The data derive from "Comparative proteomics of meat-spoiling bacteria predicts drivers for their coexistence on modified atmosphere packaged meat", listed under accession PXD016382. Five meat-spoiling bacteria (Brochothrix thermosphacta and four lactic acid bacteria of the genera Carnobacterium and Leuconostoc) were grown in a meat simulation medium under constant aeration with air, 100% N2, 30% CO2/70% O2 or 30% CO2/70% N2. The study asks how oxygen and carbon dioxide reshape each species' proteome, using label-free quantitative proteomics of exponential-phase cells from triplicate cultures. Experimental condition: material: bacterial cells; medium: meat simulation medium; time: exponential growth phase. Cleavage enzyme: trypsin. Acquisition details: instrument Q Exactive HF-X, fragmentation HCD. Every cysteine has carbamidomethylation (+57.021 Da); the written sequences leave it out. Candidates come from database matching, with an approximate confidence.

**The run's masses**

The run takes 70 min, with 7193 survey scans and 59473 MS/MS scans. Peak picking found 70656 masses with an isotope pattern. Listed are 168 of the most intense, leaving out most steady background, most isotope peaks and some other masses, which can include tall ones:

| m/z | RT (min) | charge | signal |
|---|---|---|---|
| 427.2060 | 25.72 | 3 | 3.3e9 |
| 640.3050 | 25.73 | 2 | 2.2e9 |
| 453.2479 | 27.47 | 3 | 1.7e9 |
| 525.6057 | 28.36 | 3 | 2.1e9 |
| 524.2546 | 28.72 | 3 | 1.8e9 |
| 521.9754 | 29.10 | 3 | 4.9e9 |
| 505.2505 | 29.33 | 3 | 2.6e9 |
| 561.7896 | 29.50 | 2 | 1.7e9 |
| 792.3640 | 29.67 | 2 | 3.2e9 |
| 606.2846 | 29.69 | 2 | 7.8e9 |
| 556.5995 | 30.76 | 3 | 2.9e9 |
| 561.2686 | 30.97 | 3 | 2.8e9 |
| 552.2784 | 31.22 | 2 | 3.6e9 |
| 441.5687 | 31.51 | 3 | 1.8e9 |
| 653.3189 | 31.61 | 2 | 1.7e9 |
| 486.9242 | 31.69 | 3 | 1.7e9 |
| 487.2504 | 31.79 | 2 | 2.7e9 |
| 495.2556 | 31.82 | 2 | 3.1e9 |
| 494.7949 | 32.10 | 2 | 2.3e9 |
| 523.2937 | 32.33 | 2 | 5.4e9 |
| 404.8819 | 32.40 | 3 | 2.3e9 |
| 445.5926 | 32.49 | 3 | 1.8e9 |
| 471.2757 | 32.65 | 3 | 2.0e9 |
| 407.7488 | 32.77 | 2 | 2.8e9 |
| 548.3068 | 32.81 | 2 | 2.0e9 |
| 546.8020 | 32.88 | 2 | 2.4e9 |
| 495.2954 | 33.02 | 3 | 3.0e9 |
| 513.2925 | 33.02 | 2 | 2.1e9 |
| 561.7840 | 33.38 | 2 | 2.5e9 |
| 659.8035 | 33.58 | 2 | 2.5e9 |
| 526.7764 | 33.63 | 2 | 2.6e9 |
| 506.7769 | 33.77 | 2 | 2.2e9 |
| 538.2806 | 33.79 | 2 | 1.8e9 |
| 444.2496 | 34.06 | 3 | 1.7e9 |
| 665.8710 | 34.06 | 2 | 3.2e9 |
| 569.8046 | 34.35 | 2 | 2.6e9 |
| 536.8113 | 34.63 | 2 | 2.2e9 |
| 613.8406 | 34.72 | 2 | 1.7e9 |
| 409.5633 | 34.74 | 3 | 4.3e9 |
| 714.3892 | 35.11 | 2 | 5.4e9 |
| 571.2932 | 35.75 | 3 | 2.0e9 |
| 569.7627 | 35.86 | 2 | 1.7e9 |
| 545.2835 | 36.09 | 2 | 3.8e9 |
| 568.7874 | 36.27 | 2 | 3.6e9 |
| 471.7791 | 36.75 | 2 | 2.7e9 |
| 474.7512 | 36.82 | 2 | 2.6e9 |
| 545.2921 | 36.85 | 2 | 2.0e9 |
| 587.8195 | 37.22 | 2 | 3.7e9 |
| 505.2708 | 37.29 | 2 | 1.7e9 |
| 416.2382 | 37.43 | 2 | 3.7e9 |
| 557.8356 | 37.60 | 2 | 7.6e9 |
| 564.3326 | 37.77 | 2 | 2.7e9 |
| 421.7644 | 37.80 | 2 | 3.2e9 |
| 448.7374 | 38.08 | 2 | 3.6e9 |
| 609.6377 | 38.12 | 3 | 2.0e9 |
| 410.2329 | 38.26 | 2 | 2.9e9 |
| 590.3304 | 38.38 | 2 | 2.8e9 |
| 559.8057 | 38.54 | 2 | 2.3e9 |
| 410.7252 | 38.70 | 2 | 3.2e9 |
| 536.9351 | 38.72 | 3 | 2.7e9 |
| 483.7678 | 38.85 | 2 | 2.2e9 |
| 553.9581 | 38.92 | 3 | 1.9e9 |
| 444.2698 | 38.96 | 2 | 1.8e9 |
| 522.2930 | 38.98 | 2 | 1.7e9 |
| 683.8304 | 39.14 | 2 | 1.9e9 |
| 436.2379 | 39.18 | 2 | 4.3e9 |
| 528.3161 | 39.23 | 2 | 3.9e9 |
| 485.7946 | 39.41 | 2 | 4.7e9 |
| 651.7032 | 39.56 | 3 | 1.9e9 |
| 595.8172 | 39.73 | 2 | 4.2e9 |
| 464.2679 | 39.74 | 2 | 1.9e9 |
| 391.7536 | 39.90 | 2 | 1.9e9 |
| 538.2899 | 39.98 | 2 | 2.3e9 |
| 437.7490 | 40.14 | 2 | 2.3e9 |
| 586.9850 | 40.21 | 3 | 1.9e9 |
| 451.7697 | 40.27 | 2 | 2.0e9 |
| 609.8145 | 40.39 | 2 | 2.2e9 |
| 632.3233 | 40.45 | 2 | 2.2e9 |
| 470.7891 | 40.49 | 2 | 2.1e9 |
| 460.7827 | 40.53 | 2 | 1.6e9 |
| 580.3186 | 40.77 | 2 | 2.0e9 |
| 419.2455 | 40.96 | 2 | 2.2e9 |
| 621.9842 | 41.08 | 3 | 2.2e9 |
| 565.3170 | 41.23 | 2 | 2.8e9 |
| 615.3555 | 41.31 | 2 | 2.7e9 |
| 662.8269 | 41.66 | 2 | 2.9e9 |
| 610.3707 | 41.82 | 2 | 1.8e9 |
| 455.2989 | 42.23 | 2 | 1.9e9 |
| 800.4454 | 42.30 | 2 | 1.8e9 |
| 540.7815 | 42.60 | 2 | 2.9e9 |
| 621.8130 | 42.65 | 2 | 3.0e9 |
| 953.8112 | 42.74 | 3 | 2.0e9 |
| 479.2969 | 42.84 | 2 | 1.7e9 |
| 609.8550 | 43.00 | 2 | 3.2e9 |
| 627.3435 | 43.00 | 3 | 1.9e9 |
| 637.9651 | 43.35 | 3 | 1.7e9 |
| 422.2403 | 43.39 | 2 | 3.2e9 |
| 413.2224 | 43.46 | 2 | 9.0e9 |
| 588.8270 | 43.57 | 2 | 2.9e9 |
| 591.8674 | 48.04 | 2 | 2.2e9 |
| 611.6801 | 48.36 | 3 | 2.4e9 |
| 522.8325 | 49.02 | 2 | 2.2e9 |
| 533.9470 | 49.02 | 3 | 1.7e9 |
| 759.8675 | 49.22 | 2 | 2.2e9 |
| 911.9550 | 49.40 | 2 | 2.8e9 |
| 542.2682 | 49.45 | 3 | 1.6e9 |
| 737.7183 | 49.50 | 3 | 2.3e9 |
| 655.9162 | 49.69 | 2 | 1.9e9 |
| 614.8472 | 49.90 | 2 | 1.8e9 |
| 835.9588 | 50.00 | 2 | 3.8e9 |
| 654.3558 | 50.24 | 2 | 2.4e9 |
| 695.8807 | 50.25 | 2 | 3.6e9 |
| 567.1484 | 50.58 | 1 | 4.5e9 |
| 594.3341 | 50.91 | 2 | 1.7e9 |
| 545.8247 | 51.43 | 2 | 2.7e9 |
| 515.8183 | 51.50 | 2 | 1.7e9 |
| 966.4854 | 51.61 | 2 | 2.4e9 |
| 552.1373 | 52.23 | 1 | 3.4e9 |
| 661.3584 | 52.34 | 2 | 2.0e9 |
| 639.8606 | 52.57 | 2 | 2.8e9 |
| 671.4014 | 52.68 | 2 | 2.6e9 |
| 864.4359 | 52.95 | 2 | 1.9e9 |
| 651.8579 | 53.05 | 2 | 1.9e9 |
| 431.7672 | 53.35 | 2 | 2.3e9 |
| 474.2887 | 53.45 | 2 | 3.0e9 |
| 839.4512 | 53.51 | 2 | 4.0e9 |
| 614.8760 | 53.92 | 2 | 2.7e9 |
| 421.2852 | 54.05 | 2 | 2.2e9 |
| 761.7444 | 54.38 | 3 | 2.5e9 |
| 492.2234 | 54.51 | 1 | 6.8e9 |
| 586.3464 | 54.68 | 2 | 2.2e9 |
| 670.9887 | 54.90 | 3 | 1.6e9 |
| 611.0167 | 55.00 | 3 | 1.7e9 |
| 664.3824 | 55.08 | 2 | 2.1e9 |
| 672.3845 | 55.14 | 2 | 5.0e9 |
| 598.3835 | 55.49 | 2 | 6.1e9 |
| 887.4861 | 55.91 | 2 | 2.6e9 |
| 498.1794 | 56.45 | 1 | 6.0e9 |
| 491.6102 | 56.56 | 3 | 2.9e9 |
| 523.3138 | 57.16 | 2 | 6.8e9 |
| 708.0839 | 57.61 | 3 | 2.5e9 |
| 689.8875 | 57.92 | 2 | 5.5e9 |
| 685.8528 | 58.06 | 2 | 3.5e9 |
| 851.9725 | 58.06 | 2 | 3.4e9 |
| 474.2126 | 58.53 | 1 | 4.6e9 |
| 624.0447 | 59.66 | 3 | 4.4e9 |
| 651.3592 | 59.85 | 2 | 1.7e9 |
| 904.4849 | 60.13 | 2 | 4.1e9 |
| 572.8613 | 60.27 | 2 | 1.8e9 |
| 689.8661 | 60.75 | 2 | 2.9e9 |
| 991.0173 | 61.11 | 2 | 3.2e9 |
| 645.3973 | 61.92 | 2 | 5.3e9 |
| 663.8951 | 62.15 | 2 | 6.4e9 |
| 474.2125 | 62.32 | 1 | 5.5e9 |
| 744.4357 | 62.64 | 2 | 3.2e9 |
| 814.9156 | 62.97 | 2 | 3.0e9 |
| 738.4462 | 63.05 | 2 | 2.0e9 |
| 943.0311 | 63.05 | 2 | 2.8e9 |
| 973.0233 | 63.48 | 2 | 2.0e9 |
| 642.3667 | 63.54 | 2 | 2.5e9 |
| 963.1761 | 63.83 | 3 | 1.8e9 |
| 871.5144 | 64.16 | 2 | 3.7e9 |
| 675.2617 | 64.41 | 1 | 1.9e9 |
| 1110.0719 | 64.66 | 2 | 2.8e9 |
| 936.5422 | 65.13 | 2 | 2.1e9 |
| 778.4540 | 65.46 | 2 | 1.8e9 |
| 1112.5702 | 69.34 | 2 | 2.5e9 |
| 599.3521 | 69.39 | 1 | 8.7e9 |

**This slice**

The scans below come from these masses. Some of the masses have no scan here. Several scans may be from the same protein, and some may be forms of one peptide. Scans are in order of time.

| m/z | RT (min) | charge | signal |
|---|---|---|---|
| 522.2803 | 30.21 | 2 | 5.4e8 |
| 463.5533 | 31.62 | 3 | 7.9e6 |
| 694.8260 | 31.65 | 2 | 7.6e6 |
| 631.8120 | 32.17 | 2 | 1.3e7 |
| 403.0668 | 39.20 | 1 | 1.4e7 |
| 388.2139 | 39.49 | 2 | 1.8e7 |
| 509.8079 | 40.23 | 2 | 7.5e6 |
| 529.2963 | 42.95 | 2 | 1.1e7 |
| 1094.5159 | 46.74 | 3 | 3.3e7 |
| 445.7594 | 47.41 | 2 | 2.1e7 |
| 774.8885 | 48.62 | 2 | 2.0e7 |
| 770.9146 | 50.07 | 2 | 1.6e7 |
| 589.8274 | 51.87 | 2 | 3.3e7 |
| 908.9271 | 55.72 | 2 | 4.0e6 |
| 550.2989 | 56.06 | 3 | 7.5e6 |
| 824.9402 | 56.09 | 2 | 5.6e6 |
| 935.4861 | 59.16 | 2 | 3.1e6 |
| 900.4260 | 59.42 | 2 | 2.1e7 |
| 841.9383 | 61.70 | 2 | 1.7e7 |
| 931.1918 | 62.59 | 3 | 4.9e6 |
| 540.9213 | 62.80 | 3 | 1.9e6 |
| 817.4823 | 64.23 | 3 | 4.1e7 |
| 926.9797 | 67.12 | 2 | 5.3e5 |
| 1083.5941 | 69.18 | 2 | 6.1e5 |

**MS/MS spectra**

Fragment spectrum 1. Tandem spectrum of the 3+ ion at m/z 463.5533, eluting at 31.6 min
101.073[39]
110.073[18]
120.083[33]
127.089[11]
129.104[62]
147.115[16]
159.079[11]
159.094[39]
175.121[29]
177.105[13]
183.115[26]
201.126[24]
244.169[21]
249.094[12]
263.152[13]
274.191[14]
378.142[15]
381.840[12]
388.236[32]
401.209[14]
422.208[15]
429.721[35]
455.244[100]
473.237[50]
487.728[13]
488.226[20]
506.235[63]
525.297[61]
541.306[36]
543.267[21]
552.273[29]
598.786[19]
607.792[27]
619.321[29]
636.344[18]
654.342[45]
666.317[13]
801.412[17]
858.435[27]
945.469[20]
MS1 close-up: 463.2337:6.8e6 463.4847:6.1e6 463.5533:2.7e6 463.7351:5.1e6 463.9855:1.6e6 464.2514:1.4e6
Leading candidate: EVWMNGHDATTK
Confidence: highly likely
From: MBL fold metallo-hydrolase (CKN69_08105, A0A5F0MUK7)
Fragment annotation: 110.073 -> imm. H, 147.115 -> y1, 159.094 -> imm. W, 201.126 -> a2, 422.208 -> y8^2+, 487.728 -> y9^2+

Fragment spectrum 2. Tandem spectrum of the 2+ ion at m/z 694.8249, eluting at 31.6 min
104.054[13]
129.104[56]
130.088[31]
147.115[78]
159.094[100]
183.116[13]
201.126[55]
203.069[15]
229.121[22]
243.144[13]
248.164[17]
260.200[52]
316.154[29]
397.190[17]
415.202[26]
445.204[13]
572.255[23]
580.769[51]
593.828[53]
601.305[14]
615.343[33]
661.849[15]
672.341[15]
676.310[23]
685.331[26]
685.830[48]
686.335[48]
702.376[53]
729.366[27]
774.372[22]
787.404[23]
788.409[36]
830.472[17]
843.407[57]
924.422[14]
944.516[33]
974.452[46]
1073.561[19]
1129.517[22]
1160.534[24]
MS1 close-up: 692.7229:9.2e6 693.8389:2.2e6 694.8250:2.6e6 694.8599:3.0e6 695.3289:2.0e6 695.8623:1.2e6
Leading candidate: EVWMNGHDATTK
Confidence: almost certain
From: MBL fold metallo-hydrolase (CKN69_08105, A0A5F0MUK7)
Fragment annotation: 104.054 -> imm. M, 129.104 -> y1-18, 130.088 -> y1-17, 147.115 -> y1, 159.094 -> imm. W, 201.126 -> a2, 229.121 -> b2, 248.164 -> y2, 397.190 -> b3-18, 415.202 -> b3, 572.255 -> y10-17^2+, 580.769 -> y10^2+, 672.341 -> y6, 685.830 -> precursor-18^2+, 686.335 -> precursor-18^2+ isotope, 729.366 -> y7, 843.407 -> y8, 974.452 -> y9, 1160.534 -> y10

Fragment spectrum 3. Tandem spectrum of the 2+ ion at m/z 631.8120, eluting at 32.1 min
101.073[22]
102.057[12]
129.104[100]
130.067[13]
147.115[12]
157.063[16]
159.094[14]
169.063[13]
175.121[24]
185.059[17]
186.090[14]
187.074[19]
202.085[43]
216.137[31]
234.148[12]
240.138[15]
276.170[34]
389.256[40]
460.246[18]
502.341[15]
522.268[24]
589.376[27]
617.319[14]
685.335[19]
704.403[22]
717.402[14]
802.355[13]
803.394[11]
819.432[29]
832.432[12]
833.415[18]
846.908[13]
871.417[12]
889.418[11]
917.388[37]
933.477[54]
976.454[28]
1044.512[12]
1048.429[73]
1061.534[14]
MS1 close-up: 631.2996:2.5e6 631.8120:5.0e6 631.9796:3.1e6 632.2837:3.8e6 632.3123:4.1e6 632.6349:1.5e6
Leading candidate: SNQNDDSIITR
Confidence: almost certain
From: MBL fold metallo-hydrolase (CKN69_08105, A0A5F0MUK7)
Fragment annotation: 101.073 -> imm. Q, 175.121 -> y1, 185.059 -> b2-17, 202.085 -> b2, 276.170 -> y2, 389.256 -> y3, 502.341 -> y4, 522.268 -> y9-18^2+, 589.376 -> y5, 704.403 -> y6, 819.432 -> y7, 933.477 -> y8, 1044.512 -> y9-17, 1061.534 -> y9

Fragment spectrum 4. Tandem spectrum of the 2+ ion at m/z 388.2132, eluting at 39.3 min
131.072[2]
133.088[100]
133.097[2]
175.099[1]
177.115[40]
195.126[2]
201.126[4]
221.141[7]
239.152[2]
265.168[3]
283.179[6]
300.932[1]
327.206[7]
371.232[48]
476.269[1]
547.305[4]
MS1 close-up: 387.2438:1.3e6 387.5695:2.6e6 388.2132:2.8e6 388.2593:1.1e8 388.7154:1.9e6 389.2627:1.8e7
Leading candidate: DIAFGPR
Confidence: highly likely
From: Energy-coupling factor transporter ATP-binding protein EcfA2 (CKN69_03790, A0A7Z8G6C0)
Fragment annotation: 201.126 -> a2, 476.269 -> y4, 547.305 -> y5

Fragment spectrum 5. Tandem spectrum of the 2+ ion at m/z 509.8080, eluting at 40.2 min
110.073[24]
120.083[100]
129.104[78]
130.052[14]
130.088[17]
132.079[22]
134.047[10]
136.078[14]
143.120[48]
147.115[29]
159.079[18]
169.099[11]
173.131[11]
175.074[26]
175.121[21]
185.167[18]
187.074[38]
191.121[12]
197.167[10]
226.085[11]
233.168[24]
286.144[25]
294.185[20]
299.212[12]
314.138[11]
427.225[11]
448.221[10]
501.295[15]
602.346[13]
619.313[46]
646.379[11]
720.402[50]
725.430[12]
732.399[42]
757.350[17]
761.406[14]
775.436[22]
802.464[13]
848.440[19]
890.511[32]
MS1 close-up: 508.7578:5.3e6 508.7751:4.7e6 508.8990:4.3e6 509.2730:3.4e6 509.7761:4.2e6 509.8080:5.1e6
Leading candidate: KGLPSEIFK
Confidence: almost certain
From: Energy-coupling factor transporter ATP-binding protein EcfA2 (CKN69_03790, A0A7Z8G6C0)
Fragment annotation: 120.083 -> imm. F, 129.104 -> y1-18, 130.088 -> y1-17, 147.115 -> y1, 169.099 -> b2-17, 294.185 -> y2, 299.212 -> b3, 314.138 -> int PSE, 427.225 -> int LPSE, 501.295 -> precursor-17^2+, 720.402 -> y6, 725.430 -> b7, 890.511 -> y8

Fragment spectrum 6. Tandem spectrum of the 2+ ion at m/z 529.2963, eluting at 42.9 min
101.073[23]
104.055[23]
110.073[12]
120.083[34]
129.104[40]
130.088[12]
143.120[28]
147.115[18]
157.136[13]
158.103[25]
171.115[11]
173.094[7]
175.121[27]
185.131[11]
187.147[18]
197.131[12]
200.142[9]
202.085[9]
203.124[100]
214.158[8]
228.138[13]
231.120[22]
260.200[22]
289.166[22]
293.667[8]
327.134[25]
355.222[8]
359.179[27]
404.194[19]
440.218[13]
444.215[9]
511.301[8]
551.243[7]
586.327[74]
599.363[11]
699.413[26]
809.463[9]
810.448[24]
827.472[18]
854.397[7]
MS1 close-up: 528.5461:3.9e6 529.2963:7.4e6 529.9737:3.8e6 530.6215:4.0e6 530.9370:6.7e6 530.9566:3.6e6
Leading candidate: MVQLPNDLK
Confidence: almost certain
From: MBL fold metallo-hydrolase (CKN69_08105, A0A5F0MUK7)
Fragment annotation: 101.073 -> imm. Q, 104.055 -> imm. M, 129.104 -> y1-18, 130.088 -> y1-17, 147.115 -> y1, 200.142 -> int VQ-28, 203.124 -> a2, 228.138 -> int VQ, 231.120 -> b2, 260.200 -> y2, 293.667 -> y5^2+, 327.134 -> int PND, 359.179 -> b3, 440.218 -> int LPND, 586.327 -> y5, 699.413 -> y6, 809.463 -> y7-18, 810.448 -> y7-17, 827.472 -> y7

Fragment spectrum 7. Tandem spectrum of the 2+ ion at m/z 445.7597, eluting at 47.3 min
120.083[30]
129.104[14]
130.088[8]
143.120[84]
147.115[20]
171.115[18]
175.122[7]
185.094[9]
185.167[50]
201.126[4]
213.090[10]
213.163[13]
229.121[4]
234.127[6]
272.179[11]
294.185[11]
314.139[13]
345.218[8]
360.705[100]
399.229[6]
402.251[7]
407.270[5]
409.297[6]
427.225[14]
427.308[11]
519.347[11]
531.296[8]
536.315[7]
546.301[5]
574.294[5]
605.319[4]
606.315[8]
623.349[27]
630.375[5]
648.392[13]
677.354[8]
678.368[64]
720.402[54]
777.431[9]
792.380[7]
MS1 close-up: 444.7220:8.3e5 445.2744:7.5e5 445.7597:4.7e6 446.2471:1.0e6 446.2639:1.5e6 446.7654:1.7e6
Compared with scan 5, the neutral mass is about 128.10 Da lighter. Shared peaks include scan 5's y1, y2 and y6. Moved by the same mass: that scan's b3 to 171.115 (b2 here).
Leading candidate: GLPSEIFK
Confidence: almost certain
From: Energy-coupling factor transporter ATP-binding protein EcfA2 (CKN69_03790, A0A7Z8G6C0)
Fragment annotation: 120.083 -> imm. F, 129.104 -> y1-18, 130.088 -> y1-17, 143.120 -> a2, 147.115 -> y1, 171.115 -> b2, 185.094 -> int PS, 294.185 -> y2, 314.139 -> int PSE, 360.705 -> y6^2+, 407.270 -> y3, 427.225 -> int LPSE, 536.315 -> y4, 574.294 -> int PSEIF, 606.315 -> y5-17, 623.349 -> y5, 720.402 -> y6

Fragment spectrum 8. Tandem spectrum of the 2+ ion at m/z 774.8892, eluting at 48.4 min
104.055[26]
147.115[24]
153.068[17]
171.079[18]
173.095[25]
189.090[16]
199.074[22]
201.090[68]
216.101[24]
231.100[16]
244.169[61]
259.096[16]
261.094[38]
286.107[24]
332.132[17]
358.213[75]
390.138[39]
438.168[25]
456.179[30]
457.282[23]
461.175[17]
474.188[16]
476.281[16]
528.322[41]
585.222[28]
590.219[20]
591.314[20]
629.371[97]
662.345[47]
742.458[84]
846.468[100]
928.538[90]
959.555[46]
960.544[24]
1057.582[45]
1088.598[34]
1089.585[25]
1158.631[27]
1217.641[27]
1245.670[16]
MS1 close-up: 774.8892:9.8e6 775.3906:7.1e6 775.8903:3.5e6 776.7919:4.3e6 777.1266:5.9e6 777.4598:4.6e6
Leading candidate: ESSSTEWLTAVNPK
Confidence: almost certain
From: MBL fold metallo-hydrolase (CKN69_08105, A0A5F0MUK7)
Fragment annotation: 147.115 -> y1, 173.095 -> int TA, 189.090 -> a2, 199.074 -> b2-18, 231.100 -> int TE, 244.169 -> y2, 286.107 -> b3-18, 358.213 -> y3, 457.282 -> y4, 474.188 -> b5-18, 528.322 -> y5, 629.371 -> y6, 742.458 -> y7, 928.538 -> y8, 1057.582 -> y9, 1158.631 -> y10, 1245.670 -> y11

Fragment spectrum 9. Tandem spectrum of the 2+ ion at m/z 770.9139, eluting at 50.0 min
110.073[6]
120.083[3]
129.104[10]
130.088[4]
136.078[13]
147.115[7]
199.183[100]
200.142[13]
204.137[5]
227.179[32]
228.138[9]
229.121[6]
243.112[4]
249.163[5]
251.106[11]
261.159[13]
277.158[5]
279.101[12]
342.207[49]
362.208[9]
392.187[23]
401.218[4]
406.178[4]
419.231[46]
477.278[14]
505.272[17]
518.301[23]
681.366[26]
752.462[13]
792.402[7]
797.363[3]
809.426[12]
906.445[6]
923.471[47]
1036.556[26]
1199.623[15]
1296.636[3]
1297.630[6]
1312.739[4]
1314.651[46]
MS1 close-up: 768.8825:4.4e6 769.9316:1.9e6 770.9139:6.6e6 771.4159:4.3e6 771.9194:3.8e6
Leading candidate: IIDYLNQYVGTGGK
Confidence: almost certain
From: MBL fold metallo-hydrolase (CKN69_08105, A0A5F0MUK7)
Fragment annotation: 129.104 -> y1-18, 130.088 -> y1-17, 136.078 -> imm. Y, 147.115 -> y1, 199.183 -> a2, 200.142 -> int LN-28, 204.137 -> y2, 227.179 -> b2, 228.138 -> int LN, 229.121 -> int ID, 243.112 -> int NQ, 249.163 -> int YL-28, 251.106 -> int DY-28, 261.159 -> y3, 277.158 -> int YL, 279.101 -> int DY, 342.207 -> b3, 362.208 -> y4, 392.187 -> int IDY, 401.218 -> y5-18, 406.178 -> int NQY, 419.231 -> y5, 477.278 -> a4, 505.272 -> b4, 518.301 -> y6, 681.366 -> y7, 792.402 -> y8-17, 809.426 -> y8, 906.445 -> y9-17, 923.471 -> y9, 1036.556 -> y10, 1199.623 -> y11, 1296.636 -> y12-18, 1297.630 -> y12-17, 1314.651 -> y12

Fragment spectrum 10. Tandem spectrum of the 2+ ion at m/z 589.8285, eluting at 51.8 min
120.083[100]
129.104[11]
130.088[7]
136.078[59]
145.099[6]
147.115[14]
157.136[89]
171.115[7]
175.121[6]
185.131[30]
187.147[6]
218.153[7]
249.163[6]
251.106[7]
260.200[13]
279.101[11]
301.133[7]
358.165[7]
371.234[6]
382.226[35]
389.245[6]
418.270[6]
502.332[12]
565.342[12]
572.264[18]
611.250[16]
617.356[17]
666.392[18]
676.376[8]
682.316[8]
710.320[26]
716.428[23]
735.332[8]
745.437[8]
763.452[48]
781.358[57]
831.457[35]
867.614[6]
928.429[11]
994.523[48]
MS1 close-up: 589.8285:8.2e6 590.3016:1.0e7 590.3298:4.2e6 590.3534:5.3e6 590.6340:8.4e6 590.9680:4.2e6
Leading candidate: ALYDVDLEIK
Confidence: almost certain
From: Energy-coupling factor transporter ATP-binding protein EcfA2 (CKN69_03790, A0A7Z8G6C0)
Fragment annotation: 129.104 -> y1-18, 130.088 -> y1-17, 136.078 -> imm. Y, 147.115 -> y1, 157.136 -> a2, 185.131 -> b2, 251.106 -> int YD-28, 260.200 -> y2, 279.101 -> int YD, 358.165 -> int DLE, 371.234 -> y3-18, 389.245 -> y3, 502.332 -> y4, 617.356 -> y5, 716.428 -> y6, 831.457 -> y7, 994.523 -> y8

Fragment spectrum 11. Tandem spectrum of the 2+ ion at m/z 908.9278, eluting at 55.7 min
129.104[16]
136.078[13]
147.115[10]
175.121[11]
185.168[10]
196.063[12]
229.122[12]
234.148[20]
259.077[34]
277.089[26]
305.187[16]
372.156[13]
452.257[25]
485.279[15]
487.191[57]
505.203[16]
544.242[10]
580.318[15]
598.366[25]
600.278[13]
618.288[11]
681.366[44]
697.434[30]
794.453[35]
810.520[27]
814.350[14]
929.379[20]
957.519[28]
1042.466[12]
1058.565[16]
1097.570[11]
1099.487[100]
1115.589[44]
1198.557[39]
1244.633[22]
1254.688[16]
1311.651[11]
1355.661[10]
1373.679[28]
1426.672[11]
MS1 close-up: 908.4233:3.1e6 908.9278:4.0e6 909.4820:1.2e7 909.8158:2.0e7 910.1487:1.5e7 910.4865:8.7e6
Leading candidate: EM(+15.99)LDLVGLDESYMER with an M+1 precursor
Confidence: almost certain
From: Energy-coupling factor transporter ATP-binding protein EcfA2 (CKN69_03790, A0A7Z8G6C0)
Fragment annotation: 136.078 -> imm. Y, 175.121 -> y1, 229.122 -> int LD, 259.077 -> b2-18, 277.089 -> b2, 487.191 -> b4-18, 505.203 -> b4, 600.278 -> b5-18, 618.288 -> b5, 814.350 -> y6, 929.379 -> y7, 1042.466 -> y8, 1099.487 -> y9, 1198.557 -> y10, 1311.651 -> y11, 1426.672 -> y12

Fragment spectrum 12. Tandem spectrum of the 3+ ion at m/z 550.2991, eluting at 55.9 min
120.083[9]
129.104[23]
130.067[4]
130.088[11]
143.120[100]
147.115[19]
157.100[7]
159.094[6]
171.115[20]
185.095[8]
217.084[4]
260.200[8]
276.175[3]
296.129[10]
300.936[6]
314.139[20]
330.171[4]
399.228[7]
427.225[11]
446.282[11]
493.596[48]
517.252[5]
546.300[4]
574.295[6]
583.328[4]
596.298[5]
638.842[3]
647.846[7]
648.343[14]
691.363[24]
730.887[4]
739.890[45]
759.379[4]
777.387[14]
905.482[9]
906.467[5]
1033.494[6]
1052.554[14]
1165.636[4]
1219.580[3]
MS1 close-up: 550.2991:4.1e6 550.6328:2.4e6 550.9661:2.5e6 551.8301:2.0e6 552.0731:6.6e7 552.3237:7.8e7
Against scan 7, the neutral mass is about 758.37 Da heavier. Shared peaks include that scan's b2 and y1. Shifted by that mass, divided by the ion's charge: scan 7's y2 to 1052.554 (y8 here), y3 to 1165.636 (y9 here), y6^2+ to 739.890 (y12^2+ here).
Leading candidate: GLPSEIFKESDWLK
Confidence: almost certain
From: Energy-coupling factor transporter ATP-binding protein EcfA2 (CKN69_03790, A0A7Z8G6C0)
Fragment annotation: 120.083 -> imm. F, 129.104 -> y1-18, 130.088 -> y1-17, 143.120 -> a2, 147.115 -> y1, 157.100 -> int PS-28, 159.094 -> imm. W, 171.115 -> b2, 185.095 -> int PS, 217.084 -> int SE, 260.200 -> y2, 276.175 -> int FK, 296.129 -> int PSE-18, 314.139 -> int PSE, 330.171 -> int SEI, 427.225 -> int LPSE, 446.282 -> y3, 493.596 -> y12^3+, 574.295 -> int PSEIF, 583.328 -> y9^2+, 638.842 -> y10-18^2+, 647.846 -> y10^2+, 648.343 -> y5, 691.363 -> y11^2+, 730.887 -> y12-18^2+, 739.890 -> y12^2+, 759.379 -> y6-18, 777.387 -> y6, 905.482 -> y7, 1052.554 -> y8, 1165.636 -> y9

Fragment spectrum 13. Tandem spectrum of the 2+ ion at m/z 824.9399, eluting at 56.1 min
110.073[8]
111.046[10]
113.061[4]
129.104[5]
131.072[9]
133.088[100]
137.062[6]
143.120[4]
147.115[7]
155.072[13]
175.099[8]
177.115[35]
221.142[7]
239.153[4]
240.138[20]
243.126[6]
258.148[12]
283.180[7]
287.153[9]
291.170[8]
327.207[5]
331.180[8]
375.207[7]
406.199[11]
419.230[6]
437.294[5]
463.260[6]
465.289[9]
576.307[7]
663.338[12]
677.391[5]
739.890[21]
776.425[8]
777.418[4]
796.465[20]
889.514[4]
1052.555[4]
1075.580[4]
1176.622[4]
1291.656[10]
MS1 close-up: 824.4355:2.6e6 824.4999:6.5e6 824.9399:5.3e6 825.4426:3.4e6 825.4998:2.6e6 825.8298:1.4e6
The same neutral mass as scan 12, in a different charge state and at about the same time. The peaks in common include that scan's y1, y8 and y12^2+.
Leading candidate: GLPSEIFKESDWLK
Confidence: about even
From: Energy-coupling factor transporter ATP-binding protein EcfA2 (CKN69_03790, A0A7Z8G6C0), if the peptide is right
Fragment annotation: 143.120 -> a2, 147.115 -> y1, 739.890 -> y12^2+, 1052.555 -> y8

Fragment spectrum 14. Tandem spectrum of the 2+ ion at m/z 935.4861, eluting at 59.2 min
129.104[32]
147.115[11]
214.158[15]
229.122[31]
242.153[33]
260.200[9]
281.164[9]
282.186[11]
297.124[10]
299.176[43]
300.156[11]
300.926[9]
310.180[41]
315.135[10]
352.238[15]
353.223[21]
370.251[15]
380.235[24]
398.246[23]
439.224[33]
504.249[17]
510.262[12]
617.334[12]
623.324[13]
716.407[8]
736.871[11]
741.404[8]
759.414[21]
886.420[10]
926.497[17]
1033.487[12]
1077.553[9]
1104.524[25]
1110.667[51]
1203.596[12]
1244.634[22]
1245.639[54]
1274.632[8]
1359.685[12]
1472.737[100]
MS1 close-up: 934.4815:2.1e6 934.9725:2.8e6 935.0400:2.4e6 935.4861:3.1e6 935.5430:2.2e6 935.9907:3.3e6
Leading candidate: QLGVPTAVAFSNYFEAR
Confidence: highly likely
From: Energy-coupling factor transporter ATP-binding protein EcfA2 (CKN69_03790, A0A7Z8G6C0)
Fragment annotation: 214.158 -> a2, 242.153 -> b2, 281.164 -> b3-18, 299.176 -> b3, 370.251 -> a4, 380.235 -> b4-18, 398.246 -> b4, 736.871 -> y13^2+, 886.420 -> y7, 1033.487 -> y8, 1104.524 -> y9, 1203.596 -> y10, 1274.632 -> y11, 1472.737 -> y13
Another precursor seems to contribute: KWETTLPIALVIGNEGK, charge 2, m/z 935.04; its peaks: 147.115 -> y1, 504.249 -> y5, 617.334 -> y6, 716.407 -> y7, 759.414 -> b6, 1110.667 -> y11

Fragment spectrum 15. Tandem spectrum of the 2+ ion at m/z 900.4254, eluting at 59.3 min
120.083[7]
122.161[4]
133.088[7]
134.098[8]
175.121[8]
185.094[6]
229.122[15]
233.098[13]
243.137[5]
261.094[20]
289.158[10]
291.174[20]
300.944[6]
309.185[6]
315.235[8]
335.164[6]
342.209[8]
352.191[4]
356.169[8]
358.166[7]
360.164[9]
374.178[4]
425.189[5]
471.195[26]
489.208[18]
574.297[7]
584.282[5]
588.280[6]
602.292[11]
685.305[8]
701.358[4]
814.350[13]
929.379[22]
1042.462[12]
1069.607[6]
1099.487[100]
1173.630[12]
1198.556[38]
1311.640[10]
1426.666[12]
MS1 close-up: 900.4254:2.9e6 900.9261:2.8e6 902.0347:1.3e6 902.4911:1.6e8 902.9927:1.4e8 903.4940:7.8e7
Leading candidate: EMLDLVGLDESYMER
Confidence: almost certain
From: Energy-coupling factor transporter ATP-binding protein EcfA2 (CKN69_03790, A0A7Z8G6C0)
Fragment annotation: 175.121 -> y1, 229.122 -> int LD, 233.098 -> a2, 261.094 -> b2, 342.209 -> int LDL, 356.169 -> b3-18, 358.166 -> int LDE, 360.164 -> int MLD, 374.178 -> b3, 471.195 -> b4-18, 489.208 -> b4, 574.297 -> a5, 584.282 -> b5-18, 602.292 -> b5, 685.305 -> y5, 701.358 -> b6, 814.350 -> y6, 929.379 -> y7, 1042.462 -> y8, 1099.487 -> y9, 1198.556 -> y10, 1311.640 -> y11, 1426.666 -> y12

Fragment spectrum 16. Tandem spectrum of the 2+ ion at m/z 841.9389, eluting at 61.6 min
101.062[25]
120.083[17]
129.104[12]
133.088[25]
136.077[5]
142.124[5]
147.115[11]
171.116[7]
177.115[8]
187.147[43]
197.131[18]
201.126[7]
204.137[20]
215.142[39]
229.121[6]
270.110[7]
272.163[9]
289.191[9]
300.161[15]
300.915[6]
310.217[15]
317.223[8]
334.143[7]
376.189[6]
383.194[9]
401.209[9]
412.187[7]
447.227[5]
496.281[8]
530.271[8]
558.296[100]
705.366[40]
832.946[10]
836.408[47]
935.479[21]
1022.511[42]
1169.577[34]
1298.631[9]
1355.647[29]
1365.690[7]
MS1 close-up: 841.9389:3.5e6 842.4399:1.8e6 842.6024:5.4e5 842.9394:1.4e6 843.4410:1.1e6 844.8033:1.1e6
Leading candidate: LTIGEFSVMFPGDAAK
Confidence: almost certain
From: MBL fold metallo-hydrolase (CKN69_08105, A0A5F0MUK7)
Fragment annotation: 120.083 -> imm. F, 129.104 -> y1-18, 147.115 -> y1, 171.116 -> int IG, 187.147 -> a2, 197.131 -> b2-18, 201.126 -> y2-17, 215.142 -> b2, 270.110 -> int PGD, 272.163 -> y3-17, 289.191 -> y3, 300.161 -> int IGE, 310.217 -> b3-18, 334.143 -> int GEF, 401.209 -> int TIGE, 412.187 -> int PGDAA, 447.227 -> int IGEF, 496.281 -> b5-18, 558.296 -> y6, 705.366 -> y7, 836.408 -> y8, 935.479 -> y9, 1022.511 -> y10, 1169.577 -> y11, 1298.631 -> y12, 1355.647 -> y13

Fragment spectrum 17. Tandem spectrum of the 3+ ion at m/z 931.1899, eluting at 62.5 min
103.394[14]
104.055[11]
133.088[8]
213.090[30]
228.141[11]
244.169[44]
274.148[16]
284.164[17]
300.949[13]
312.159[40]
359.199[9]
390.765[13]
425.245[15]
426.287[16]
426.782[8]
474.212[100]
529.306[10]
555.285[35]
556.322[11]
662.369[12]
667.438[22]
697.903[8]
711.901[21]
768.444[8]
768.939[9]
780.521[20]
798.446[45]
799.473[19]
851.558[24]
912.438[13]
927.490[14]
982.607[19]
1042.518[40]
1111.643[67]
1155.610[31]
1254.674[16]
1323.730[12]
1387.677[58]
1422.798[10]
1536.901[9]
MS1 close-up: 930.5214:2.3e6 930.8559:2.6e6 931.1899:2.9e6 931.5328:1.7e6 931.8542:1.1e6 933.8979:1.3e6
Leading candidate: RVAIAGVLAMEPDVLVLDEPTAGLDPK with an M+2 precursor
Confidence: almost certain
From: Energy-coupling factor transporter ATP-binding protein EcfA2 (CKN69_03790, A0A7Z8G6C0)
Fragment annotation: 104.055 -> imm. M, 213.090 -> int PD, 244.169 -> y2, 312.159 -> int PDV, 359.199 -> y3, 390.765 -> b8^2+, 425.245 -> int PDVL, 426.287 -> b9^2+, 529.306 -> y5, 555.285 -> int PTAGLD, 556.322 -> b11^2+, 662.369 -> b13^2+, 667.438 -> b7, 711.901 -> b14^2+, 768.444 -> b15^2+, 780.521 -> b8, 798.446 -> y8, 851.558 -> b9, 927.490 -> y9, 982.607 -> b10, 1042.518 -> y10, 1111.643 -> b11, 1155.610 -> y11, 1254.674 -> y12, 1323.730 -> b13, 1422.798 -> b14

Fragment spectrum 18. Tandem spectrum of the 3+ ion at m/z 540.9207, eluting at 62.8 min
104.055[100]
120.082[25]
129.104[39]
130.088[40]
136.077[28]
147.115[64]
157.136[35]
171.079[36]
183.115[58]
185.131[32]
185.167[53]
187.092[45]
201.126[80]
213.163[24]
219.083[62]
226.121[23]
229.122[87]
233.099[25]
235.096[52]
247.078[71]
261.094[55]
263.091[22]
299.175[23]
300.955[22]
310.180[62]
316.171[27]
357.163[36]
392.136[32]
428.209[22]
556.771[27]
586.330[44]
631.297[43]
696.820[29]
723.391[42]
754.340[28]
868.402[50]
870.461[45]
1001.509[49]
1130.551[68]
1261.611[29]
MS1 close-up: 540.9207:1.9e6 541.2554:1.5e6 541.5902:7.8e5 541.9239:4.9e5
Leading candidate: LDMMEMFHYLYK
Confidence: almost certain
From: Energy-coupling factor transporter ATP-binding protein EcfA2 (CKN69_03790, A0A7Z8G6C0)
Fragment annotation: 104.055 -> imm. M, 120.082 -> imm. F, 129.104 -> y1-18, 130.088 -> y1-17, 136.077 -> imm. Y, 147.115 -> y1, 201.126 -> a2, 219.083 -> int DM-28, 229.122 -> b2, 233.099 -> int ME-28, 235.096 -> int MM-28, 247.078 -> int DM, 261.094 -> int ME, 263.091 -> int MM, 310.180 -> y2, 392.136 -> int MME, 556.771 -> y8-18^2+, 586.330 -> y4, 631.297 -> y9^2+, 696.820 -> y10^2+, 723.391 -> y5, 754.340 -> y11^2+, 870.461 -> y6, 1001.509 -> y7, 1130.551 -> y8

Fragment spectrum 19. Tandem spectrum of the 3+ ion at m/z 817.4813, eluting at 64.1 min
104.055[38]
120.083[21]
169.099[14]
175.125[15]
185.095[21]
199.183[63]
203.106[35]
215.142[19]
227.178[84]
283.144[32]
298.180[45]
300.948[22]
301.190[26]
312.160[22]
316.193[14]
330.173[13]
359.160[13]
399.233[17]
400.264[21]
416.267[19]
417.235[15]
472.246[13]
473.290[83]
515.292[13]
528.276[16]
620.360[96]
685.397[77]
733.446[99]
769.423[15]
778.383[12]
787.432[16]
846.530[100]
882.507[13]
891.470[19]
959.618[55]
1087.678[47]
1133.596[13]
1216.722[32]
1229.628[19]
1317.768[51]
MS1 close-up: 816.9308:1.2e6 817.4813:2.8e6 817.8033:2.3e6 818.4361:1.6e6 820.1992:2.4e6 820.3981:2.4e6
Leading candidate: TTLTEQLLLHGGVIREAGTVKGR with an M+1 precursor
Confidence: about even
From: Peptide chain release factor 3 (prfC, A0AB35FXF5, Leuconostoc gelidum), if the peptide is right
Fragment annotation: 185.095 -> b2-18, 203.106 -> b2, 298.180 -> b3-18, 316.193 -> b3, 417.235 -> b4, 528.276 -> b5-18, 769.423 -> b7-18, 787.432 -> b7, 882.507 -> b8-18

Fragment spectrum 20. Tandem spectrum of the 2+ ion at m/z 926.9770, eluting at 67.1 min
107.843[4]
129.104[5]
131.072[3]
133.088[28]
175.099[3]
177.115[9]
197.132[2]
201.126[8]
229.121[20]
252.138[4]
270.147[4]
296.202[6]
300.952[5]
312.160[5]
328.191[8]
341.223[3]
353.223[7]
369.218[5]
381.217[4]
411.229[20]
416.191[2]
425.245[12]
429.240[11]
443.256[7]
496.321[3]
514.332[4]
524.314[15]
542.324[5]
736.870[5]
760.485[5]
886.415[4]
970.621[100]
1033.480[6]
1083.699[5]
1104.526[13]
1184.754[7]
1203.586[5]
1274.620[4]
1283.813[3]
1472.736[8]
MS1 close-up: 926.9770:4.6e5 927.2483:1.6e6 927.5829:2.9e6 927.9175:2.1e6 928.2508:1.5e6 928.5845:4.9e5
Compared with scan 14, this peptide measures about 17.02 Da lighter. Recurring here: scan 14's y7, y8, y9, y10, y11, y13 and y13^2+. Shifted by that mass: that scan's b4 to 381.217.
Leading candidate: (-17.03)-QLGVPTAVAFSNYFEAR
Confidence: highly likely
From: Energy-coupling factor transporter ATP-binding protein EcfA2 (CKN69_03790, A0A7Z8G6C0)
Fragment annotation: 197.132 -> a2, 353.223 -> a4, 381.217 -> b4, 736.870 -> y13^2+, 886.415 -> y7, 1033.480 -> y8, 1104.526 -> y9, 1203.586 -> y10, 1274.620 -> y11, 1472.736 -> y13

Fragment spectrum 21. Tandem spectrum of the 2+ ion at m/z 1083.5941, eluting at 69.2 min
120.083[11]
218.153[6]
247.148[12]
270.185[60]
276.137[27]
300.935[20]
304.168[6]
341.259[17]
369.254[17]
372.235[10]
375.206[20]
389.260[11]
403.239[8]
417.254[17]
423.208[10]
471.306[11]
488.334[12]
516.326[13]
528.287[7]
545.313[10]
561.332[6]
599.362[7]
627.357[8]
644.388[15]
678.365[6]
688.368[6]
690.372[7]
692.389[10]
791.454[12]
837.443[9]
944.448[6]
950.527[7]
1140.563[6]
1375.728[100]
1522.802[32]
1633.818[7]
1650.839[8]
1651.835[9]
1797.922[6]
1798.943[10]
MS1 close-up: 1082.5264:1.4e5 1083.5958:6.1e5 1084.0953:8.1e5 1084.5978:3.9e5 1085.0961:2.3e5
Leading candidate: VGIVFQFPEAQLFEETIAK
Confidence: almost certain
From: Energy-coupling factor transporter ATP-binding protein EcfA2 (CKN69_03790, A0A7Z8G6C0)
Fragment annotation: 120.083 -> imm. F, 218.153 -> y2, 247.148 -> int VF, 270.185 -> b3, 276.137 -> int FQ, 341.259 -> a4, 369.254 -> b4, 375.206 -> int VFQ, 417.254 -> int GIVF, 423.208 -> int FQF, 516.326 -> b5, 561.332 -> y5, 627.357 -> b6-17, 644.388 -> b6, 688.368 -> y12^2+, 690.372 -> y6, 791.454 -> b7, 837.443 -> y7, 950.527 -> y8, 1375.728 -> y12, 1522.802 -> y13, 1633.818 -> y14-17, 1650.839 -> y14, 1651.835 -> y14 isotope, 1797.922 -> y15

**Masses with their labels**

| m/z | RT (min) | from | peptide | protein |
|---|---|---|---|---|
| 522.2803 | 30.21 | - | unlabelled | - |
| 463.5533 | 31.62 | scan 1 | EVWMNGHDATTK | MBL fold metallo-hydrolase (A0A5F0MUK7) |
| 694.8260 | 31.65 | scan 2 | EVWMNGHDATTK | MBL fold metallo-hydrolase (A0A5F0MUK7) |
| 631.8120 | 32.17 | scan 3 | SNQNDDSIITR | MBL fold metallo-hydrolase (A0A5F0MUK7) |
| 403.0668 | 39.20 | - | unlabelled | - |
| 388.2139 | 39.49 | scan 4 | DIAFGPR | Energy-coupling factor transporter ATP-binding protein EcfA2 (A0A7Z8G6C0) |
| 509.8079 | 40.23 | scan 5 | KGLPSEIFK | Energy-coupling factor transporter ATP-binding protein EcfA2 (A0A7Z8G6C0) |
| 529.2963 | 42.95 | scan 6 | MVQLPNDLK | MBL fold metallo-hydrolase (A0A5F0MUK7) |
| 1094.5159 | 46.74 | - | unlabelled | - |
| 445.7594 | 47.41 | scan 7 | GLPSEIFK | Energy-coupling factor transporter ATP-binding protein EcfA2 (A0A7Z8G6C0) |
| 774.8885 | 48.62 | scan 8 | ESSSTEWLTAVNPK | MBL fold metallo-hydrolase (A0A5F0MUK7) |
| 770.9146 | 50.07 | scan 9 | IIDYLNQYVGTGGK | MBL fold metallo-hydrolase (A0A5F0MUK7) |
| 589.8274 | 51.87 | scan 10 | ALYDVDLEIK | Energy-coupling factor transporter ATP-binding protein EcfA2 (A0A7Z8G6C0) |
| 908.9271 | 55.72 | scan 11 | EM(+15.99)LDLVGLDESYMER with an M+1 precursor | Energy-coupling factor transporter ATP-binding protein EcfA2 (A0A7Z8G6C0) |
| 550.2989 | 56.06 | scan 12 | GLPSEIFKESDWLK | Energy-coupling factor transporter ATP-binding protein EcfA2 (A0A7Z8G6C0) |
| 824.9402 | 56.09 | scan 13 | GLPSEIFKESDWLK (uncertain) | Energy-coupling factor transporter ATP-binding protein EcfA2 (A0A7Z8G6C0), if the peptide is right |
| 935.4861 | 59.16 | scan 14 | QLGVPTAVAFSNYFEAR | Energy-coupling factor transporter ATP-binding protein EcfA2 (A0A7Z8G6C0) |
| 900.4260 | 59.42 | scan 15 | EMLDLVGLDESYMER | Energy-coupling factor transporter ATP-binding protein EcfA2 (A0A7Z8G6C0) |
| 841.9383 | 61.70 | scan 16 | LTIGEFSVMFPGDAAK | MBL fold metallo-hydrolase (A0A5F0MUK7) |
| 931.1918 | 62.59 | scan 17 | RVAIAGVLAMEPDVLVLDEPTAGLDPK with an M+2 precursor | Energy-coupling factor transporter ATP-binding protein EcfA2 (A0A7Z8G6C0) |
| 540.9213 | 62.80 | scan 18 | LDMMEMFHYLYK | Energy-coupling factor transporter ATP-binding protein EcfA2 (A0A7Z8G6C0) |
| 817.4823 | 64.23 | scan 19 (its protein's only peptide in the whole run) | TTLTEQLLLHGGVIREAGTVKGR with an M+1 precursor (only a guess) | prfC, if the peptide is right (rests on one peptide) |
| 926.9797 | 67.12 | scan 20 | (-17.03)-QLGVPTAVAFSNYFEAR | Energy-coupling factor transporter ATP-binding protein EcfA2 (A0A7Z8G6C0) |
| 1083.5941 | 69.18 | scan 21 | VGIVFQFPEAQLFEETIAK | Energy-coupling factor transporter ATP-binding protein EcfA2 (A0A7Z8G6C0) |

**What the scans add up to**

- Scans 1, 2, 3, 6, 8, 9 and 16: 6 peptides of MBL fold metallo-hydrolase (CKN69_08105, A0A5F0MUK7). These scans cover residues 25-33, 94-107, 135-146, 189-215 and 242-255 of its 311 residues.
- Scans 4, 5, 7, 10, 11, 12, 14, 15, 17, 18, 20 and 21: 10 peptides of Energy-coupling factor transporter ATP-binding protein EcfA2 (CKN69_03790, A0A7Z8G6C0). These scans cover residues 22-31, 87-112, 127-141, 153-179, 182-193, 227-241 and 244-260 of its 291 residues. Scan 13 may belong here too.